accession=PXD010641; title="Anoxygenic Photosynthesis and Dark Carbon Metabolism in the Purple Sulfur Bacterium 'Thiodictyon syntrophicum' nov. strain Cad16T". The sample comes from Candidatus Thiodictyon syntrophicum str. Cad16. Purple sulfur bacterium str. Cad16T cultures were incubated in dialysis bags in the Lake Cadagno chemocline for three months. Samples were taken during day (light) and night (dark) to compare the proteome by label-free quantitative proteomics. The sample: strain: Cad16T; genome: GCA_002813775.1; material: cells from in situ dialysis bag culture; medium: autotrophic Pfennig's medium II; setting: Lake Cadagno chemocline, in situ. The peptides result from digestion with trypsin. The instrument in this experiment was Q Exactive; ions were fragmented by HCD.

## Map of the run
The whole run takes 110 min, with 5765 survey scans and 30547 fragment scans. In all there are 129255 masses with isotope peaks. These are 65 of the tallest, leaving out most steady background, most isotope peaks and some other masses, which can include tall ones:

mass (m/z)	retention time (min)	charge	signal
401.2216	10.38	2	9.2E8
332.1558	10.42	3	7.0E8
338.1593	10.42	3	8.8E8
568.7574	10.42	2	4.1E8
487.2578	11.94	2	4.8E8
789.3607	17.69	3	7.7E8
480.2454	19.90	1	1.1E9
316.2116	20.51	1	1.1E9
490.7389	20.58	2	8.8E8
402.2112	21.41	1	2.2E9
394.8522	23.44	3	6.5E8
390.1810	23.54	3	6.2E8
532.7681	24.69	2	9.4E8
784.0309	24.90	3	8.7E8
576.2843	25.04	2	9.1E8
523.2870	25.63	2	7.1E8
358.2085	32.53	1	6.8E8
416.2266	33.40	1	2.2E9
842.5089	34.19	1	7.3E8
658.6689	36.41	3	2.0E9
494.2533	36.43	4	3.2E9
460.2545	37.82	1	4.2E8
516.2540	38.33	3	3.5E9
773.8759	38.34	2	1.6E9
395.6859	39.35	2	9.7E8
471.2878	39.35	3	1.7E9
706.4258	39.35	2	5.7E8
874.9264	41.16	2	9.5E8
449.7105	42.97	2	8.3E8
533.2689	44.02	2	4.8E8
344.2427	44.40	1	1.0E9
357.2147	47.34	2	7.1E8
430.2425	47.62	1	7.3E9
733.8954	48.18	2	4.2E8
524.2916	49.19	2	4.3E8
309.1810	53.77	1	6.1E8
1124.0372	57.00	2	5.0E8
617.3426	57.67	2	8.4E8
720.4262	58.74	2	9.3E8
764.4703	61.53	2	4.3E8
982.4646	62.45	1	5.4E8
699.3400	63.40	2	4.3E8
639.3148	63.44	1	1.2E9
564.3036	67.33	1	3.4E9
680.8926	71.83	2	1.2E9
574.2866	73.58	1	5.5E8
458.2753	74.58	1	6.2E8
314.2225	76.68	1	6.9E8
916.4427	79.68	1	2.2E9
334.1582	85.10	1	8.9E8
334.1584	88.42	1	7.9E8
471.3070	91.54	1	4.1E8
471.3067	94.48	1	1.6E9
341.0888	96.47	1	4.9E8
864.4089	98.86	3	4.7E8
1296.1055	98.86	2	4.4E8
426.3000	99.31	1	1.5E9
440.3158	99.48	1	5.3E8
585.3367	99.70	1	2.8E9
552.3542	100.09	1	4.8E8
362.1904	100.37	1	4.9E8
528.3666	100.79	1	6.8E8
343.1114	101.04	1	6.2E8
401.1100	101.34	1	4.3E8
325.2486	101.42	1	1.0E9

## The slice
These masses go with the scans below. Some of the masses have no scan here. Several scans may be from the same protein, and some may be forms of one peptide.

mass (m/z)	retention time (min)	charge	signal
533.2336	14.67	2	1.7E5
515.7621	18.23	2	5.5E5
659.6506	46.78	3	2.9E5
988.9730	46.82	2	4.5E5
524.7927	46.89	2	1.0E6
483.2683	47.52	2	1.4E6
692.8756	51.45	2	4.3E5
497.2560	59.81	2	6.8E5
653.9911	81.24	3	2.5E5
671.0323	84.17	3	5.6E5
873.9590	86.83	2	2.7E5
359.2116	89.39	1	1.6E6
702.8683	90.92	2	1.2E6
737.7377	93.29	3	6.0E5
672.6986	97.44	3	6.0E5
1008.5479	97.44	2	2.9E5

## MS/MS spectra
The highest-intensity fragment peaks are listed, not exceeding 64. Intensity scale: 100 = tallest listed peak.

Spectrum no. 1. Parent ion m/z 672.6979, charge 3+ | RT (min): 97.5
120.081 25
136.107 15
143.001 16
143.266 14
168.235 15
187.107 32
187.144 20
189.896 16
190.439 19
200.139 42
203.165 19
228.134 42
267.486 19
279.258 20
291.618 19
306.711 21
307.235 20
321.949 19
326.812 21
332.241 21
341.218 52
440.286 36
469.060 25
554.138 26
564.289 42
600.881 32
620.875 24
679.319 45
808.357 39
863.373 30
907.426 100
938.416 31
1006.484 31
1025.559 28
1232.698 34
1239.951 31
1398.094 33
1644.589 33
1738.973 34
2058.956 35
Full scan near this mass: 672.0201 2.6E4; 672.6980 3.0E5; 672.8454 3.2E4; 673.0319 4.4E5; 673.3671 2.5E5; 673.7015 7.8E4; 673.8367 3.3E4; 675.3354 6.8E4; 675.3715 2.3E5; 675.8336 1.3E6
Best match: NLLVLGTLADVVEDQFNR
Match confidence: fairly confident
From: Light-independent protochlorophyllide reductase subunit N (bchN, A0A2K8UIT7, Candidatus Thiodictyon)
Matched peaks:
564.29,y4
679.32,y5
808.36,y6
907.43,y7
228.13,b2
341.22,b3
440.29,b4
200.14,a2
120.08,Imm-F

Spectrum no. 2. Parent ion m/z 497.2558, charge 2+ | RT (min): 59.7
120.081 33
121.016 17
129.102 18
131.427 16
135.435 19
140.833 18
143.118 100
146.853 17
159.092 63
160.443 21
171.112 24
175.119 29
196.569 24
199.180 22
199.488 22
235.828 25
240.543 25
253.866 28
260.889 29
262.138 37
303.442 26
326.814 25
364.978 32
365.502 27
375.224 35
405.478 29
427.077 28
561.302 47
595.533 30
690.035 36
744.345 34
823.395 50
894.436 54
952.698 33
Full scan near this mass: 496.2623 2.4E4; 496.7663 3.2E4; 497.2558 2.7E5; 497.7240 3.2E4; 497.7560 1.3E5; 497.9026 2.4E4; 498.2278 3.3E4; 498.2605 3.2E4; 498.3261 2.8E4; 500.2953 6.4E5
Best match: VADFWIDK
Match confidence: fairly confident
From: Sulfatase-modifying factor enzyme-like domain-containing protein (THSYN_00430, A0A2K8U1X6, Candidatus Thiodictyon)
Matched peaks:
262.14,y2
375.22,y3
561.30,y4
823.40,y6
894.44,y7
171.11,b2
129.10,y1-H2O
143.12,a2
120.08,Imm-F
159.09,Imm-W

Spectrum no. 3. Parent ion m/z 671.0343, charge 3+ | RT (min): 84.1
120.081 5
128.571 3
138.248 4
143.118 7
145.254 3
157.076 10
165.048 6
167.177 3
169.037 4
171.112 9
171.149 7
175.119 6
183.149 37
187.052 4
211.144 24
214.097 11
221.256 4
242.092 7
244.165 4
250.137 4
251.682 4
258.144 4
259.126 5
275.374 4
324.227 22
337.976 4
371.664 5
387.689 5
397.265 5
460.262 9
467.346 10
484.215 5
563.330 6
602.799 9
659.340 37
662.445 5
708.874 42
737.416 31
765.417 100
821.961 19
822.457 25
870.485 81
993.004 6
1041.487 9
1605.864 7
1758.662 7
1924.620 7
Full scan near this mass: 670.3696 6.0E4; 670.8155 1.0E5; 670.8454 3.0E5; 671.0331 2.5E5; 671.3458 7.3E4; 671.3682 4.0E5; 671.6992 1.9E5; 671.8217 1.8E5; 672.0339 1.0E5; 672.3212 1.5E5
Best match: GDVPILVLTGALGETDRER
Match confidence: fairly confident
From: Response regulatory domain-containing protein (THSYN_16875, A0A2K8UBN4, Candidatus Thiodictyon)
Matched peaks:
175.12,y1
460.26,y3
602.80,y11^2
659.34,y12^2
708.87,y13^2
765.42,y14^2
821.96,y15^2
870.49,y16^2
143.12,internal-LG-CO
171.11,internal-LG
183.15,internal-PI-CO
211.14,internal-PI
324.23,internal-PIL
822.46,y15^2+i

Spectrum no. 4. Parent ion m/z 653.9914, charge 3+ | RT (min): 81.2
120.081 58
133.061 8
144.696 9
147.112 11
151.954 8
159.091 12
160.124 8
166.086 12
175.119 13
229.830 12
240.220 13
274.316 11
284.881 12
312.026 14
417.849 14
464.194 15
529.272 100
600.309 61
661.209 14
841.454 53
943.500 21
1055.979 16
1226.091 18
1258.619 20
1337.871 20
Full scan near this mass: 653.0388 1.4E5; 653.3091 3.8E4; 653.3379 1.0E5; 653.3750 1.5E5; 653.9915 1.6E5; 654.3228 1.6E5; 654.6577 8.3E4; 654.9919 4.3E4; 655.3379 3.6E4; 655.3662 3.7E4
Best match: AWGLTDAQFEGAIAGPAER
Match confidence: tentative
From: Light-independent protochlorophyllide reductase subunit N (bchN, A0A2K8UIT7, Candidatus Thiodictyon), if the peptide is right
Matched peaks:
175.12,y1
600.31,y6
841.45,y9
529.27,b5
120.08,Imm-F
159.09,Imm-W

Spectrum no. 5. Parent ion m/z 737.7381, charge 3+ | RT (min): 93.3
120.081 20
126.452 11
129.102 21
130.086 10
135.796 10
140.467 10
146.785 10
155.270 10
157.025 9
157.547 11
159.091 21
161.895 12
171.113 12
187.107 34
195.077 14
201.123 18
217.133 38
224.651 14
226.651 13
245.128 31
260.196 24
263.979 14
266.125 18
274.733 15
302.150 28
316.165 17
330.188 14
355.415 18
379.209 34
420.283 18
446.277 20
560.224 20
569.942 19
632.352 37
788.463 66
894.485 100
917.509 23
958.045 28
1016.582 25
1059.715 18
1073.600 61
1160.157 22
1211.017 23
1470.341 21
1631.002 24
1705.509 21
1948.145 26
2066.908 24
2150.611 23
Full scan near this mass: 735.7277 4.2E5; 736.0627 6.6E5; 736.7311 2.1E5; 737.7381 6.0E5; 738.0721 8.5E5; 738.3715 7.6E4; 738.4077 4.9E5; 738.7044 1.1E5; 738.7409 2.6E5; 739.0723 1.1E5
Best match: GAHLLSAPFPFGVEGTLAWLK
Match confidence: fairly confident
From: Light-independent protochlorophyllide reductase subunit N (bchN, A0A2K8UIT7, Candidatus Thiodictyon)
Matched peaks:
260.20,y2
446.28,y3
788.46,y7
917.51,y8
1016.58,y9
1073.60,y10
266.13,b3
379.21,b4
894.49,b9
129.10,y1-H2O
130.09,y1-NH3
632.35,b7-H2O
201.12,internal-LS
217.13,internal-PF-CO
245.13,internal-PF
302.15,internal-PFG
316.17,internal-APF
120.08,Imm-F
159.09,Imm-W

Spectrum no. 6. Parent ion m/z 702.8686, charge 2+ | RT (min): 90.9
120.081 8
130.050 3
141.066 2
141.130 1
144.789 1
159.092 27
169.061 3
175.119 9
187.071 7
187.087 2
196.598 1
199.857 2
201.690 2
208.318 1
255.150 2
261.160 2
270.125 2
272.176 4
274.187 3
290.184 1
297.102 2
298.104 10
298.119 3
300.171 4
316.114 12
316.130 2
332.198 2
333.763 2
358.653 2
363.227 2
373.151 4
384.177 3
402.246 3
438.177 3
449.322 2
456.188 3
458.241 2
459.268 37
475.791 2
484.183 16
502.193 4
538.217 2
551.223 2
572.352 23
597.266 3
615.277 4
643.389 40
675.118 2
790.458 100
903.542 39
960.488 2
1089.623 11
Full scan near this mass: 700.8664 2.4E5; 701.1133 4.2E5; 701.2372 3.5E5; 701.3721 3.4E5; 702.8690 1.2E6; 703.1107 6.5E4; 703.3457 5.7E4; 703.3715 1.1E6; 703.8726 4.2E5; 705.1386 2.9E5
Best match: EGEWLFALGQVR
Match confidence: confident
From: Sulfatase-modifying factor enzyme-like domain-containing protein (THSYN_00430, A0A2K8U1X6, Candidatus Thiodictyon)
Matched peaks:
175.12,y1
274.19,y2
402.25,y3
459.27,y4
572.35,y5
643.39,y6
790.46,y7
903.54,y8
1089.62,y9
187.07,b2
316.11,b3
502.19,b4
615.28,b5
169.06,b2-H2O
298.10,b3-H2O
484.18,b4-H2O
597.27,b5-H2O
261.16,internal-LF
272.18,internal-WL-CO
298.12,internal-EW-H2O
300.17,internal-WL
316.13,internal-EW
332.20,internal-LFA
373.15,internal-GEW
120.08,Imm-F
159.09,Imm-W

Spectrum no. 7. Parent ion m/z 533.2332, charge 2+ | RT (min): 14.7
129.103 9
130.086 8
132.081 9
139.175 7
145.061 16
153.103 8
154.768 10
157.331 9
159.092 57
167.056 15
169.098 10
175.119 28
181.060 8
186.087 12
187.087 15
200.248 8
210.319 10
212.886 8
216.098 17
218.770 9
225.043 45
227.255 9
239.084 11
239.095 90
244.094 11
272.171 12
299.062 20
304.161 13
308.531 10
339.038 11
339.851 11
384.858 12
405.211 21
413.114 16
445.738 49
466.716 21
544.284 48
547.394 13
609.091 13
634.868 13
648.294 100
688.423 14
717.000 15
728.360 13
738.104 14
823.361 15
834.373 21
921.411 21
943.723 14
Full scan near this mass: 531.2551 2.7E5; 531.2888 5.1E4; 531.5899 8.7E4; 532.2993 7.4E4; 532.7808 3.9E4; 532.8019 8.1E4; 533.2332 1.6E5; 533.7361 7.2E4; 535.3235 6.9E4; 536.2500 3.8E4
Best match: SGSWNETER
Match confidence: confident
From: Response regulator (THSYN_15090, A0A2K8U974, Candidatus Thiodictyon)
Matched peaks:
175.12,y1
304.16,y2
405.21,y3
648.29,y5
834.37,y6
921.41,y7
145.06,b2
159.09,Imm-W

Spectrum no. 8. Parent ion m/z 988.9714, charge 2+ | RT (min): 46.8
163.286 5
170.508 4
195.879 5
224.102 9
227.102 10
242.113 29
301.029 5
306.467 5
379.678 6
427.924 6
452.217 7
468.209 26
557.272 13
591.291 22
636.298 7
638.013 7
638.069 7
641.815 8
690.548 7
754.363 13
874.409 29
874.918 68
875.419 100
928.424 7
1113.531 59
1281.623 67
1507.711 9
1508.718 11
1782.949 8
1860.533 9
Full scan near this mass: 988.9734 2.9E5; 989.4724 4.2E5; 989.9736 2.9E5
Best match: VEPGSPEPAPAAPADEGMVR
Match confidence: fairly confident
From: Sulfatase-modifying factor enzyme-like domain-containing protein (THSYN_00430, A0A2K8U1X6, Candidatus Thiodictyon)
Matched peaks:
591.29,y5
874.41,y8
1113.53,y11
557.27,y11^2
1281.62,y13
1507.71,y15
754.36,y15^2
874.92,y18^2
928.42,y9-NH3
452.22,b5-H2O
224.10,internal-PGS-H2O
227.10,internal-EP
242.11,internal-PGS
468.21,internal-PGSPE
875.42,y18^2+i
1508.72,y15+i

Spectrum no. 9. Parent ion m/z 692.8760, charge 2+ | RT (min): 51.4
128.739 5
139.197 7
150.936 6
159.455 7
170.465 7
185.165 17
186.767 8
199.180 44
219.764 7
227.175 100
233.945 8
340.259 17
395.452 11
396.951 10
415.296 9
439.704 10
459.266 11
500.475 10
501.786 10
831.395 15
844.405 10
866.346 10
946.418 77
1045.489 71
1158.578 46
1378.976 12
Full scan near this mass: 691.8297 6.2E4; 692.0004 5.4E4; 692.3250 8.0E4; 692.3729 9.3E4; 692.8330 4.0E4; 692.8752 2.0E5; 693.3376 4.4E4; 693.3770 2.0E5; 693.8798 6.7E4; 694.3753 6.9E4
Best match: ILIVDDQEANVR
Match confidence: fairly confident
From: Response regulator (THSYN_15090, A0A2K8U974, Candidatus Thiodictyon)
Matched peaks:
459.27,y4
831.40,y7
946.42,y8
1045.49,y9
1158.58,y10
227.18,b2
340.26,b3
199.18,a2

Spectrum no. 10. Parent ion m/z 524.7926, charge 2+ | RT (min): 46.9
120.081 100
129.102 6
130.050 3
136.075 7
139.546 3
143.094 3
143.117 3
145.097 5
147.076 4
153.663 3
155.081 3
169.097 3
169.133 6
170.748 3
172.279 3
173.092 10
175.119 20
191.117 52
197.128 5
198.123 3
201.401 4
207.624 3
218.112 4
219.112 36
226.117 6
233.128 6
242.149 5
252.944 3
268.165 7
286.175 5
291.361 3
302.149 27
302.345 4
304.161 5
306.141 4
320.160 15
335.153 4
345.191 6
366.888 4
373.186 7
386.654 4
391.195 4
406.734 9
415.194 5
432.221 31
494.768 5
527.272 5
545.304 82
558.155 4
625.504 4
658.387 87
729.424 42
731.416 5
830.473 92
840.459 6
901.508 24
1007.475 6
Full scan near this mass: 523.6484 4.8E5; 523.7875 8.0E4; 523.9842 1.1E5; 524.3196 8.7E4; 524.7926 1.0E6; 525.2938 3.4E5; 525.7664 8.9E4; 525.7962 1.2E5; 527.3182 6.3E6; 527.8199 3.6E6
Best match: FATAILQER
Match confidence: confident
From: Light-independent protochlorophyllide reductase subunit N (bchN, A0A2K8UIT7, Candidatus Thiodictyon)
Matched peaks:
175.12,y1
304.16,y2
432.22,y3
545.30,y4
658.39,y5
729.42,y6
830.47,y7
901.51,y8
219.11,b2
320.16,b3
391.20,b4
415.19,y3-NH3
406.73,y7-H2O^2
302.15,b3-H2O
373.19,b4-H2O
191.12,a2
145.10,internal-AT-CO
155.08,internal-AT-H2O
173.09,internal-AT
242.15,internal-LQ
268.17,internal-TAI-H2O
286.18,internal-TAI
120.08,Imm-F

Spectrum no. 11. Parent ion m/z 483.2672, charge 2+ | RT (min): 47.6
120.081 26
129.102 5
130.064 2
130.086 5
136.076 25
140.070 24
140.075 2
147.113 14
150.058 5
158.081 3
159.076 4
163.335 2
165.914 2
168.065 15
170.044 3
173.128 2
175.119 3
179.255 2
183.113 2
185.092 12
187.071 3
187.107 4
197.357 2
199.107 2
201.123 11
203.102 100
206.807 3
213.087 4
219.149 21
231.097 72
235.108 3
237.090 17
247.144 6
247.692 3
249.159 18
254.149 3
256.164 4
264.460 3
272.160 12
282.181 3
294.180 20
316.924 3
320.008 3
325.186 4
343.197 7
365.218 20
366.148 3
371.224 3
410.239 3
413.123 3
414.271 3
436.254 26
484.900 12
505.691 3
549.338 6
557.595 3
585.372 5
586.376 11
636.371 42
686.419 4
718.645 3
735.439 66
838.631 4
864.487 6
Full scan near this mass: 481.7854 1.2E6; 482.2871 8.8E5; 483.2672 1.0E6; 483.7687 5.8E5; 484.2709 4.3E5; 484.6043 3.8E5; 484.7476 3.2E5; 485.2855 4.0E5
Best match: TEVSIAAFK
Match confidence: confident
From: Sulfatase-modifying factor enzyme-like domain-containing protein (THSYN_00430, A0A2K8U1X6, Candidatus Thiodictyon)
Matched peaks:
147.11,y1
294.18,y2
365.22,y3
436.25,y4
549.34,y5
636.37,y6
735.44,y7
864.49,y8
231.10,b2
129.10,y1-H2O
130.09,y1-NH3
213.09,b2-H2O
203.10,a2
173.13,internal-SI-CO
183.11,internal-SI-H2O
187.11,internal-VS
201.12,internal-SI
254.15,internal-SIA-H2O
256.16,internal-IAA
272.16,internal-SIA
343.20,internal-SIAA
120.08,Imm-F

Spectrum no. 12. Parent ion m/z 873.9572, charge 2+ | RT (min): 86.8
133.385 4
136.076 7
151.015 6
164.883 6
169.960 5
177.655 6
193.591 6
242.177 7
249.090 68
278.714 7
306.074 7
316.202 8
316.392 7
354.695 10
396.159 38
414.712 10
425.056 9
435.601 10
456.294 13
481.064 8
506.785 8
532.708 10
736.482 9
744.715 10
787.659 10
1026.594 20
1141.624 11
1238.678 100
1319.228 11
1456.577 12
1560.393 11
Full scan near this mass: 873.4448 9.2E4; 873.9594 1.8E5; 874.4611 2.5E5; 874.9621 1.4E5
Best match: M[Oxidation]TFLPDSQLEIPLAR
Match confidence: fairly confident
From: Light-independent protochlorophyllide reductase subunit N (bchN, A0A2K8UIT7, Candidatus Thiodictyon)
Matched peaks:
456.29,y4
1026.59,y9
1141.62,y10
1238.68,y11
249.09,b2
396.16,b3

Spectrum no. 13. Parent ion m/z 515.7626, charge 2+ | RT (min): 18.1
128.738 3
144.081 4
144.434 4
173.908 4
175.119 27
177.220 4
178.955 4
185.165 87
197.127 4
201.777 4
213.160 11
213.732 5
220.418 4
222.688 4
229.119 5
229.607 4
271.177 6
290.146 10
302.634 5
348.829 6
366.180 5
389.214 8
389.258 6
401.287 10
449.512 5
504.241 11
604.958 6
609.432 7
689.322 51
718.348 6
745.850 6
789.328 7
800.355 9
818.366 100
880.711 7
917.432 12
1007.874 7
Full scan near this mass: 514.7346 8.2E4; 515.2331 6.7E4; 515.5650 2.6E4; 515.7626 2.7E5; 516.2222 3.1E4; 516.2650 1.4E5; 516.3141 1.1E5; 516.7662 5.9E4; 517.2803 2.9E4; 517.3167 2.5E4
Best match: LVEGQDVDR
Match confidence: confident
From: Light-independent protochlorophyllide reductase subunit N (bchN, A0A2K8UIT7, Candidatus Thiodictyon)
Matched peaks:
175.12,y1
290.15,y2
389.21,y3
504.24,y4
689.32,y6
818.37,y7
917.43,y8
213.16,b2
800.36,y7-H2O
185.17,a2
229.12,internal-VE

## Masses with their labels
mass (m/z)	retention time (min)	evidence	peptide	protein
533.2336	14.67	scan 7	SGSWNETER	Response regulator (A0A2K8U974)
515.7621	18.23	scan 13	LVEGQDVDR	bchN
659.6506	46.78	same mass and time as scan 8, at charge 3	VEPGSPEPAPAAPADEGMVR	Sulfatase-modifying factor enzyme-like domain-containing protein (A0A2K8U1X6)
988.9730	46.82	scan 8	VEPGSPEPAPAAPADEGMVR	Sulfatase-modifying factor enzyme-like domain-containing protein (A0A2K8U1X6)
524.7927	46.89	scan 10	FATAILQER	bchN
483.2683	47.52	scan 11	TEVSIAAFK	Sulfatase-modifying factor enzyme-like domain-containing protein (A0A2K8U1X6)
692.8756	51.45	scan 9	ILIVDDQEANVR	Response regulator (A0A2K8U974)
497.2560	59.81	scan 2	VADFWIDK	Sulfatase-modifying factor enzyme-like domain-containing protein (A0A2K8U1X6)
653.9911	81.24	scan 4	AWGLTDAQFEGAIAGPAER (uncertain)	bchN, if the peptide is right
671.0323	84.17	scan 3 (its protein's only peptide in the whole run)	GDVPILVLTGALGETDRER	Response regulatory domain-containing protein (A0A2K8UBN4) (rests on one peptide)
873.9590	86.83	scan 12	M[Oxidation]TFLPDSQLEIPLAR	bchN
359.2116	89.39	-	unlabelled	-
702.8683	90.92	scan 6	EGEWLFALGQVR	Sulfatase-modifying factor enzyme-like domain-containing protein (A0A2K8U1X6)
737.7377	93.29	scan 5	GAHLLSAPFPFGVEGTLAWLK	bchN
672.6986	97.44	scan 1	NLLVLGTLADVVEDQFNR	bchN
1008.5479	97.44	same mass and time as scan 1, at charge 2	NLLVLGTLADVVEDQFNR	bchN

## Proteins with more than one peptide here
- Scans 1, 5, 10, 12 and 13: 5 peptides of Light-independent protochlorophyllide reductase subunit N (bchN, A0A2K8UIT7, Candidatus Thiodictyon). These scans cover residues 73-81, 178-195, 243-263, 303-317 and 353-361 of its 427 residues. Scan 4 may belong here too.
- Scans 2, 6, 8 and 11: 4 peptides of Sulfatase-modifying factor enzyme-like domain-containing protein (THSYN_00430, A0A2K8U1X6, Candidatus Thiodictyon). These scans cover residues 115-151 and 191-202 of its 297 residues.
- Scans 7 and 9: 2 peptides of Response regulator (THSYN_15090, A0A2K8U974, Candidatus Thiodictyon). These scans cover residues 13-24 and 208-216 of its 282 residues.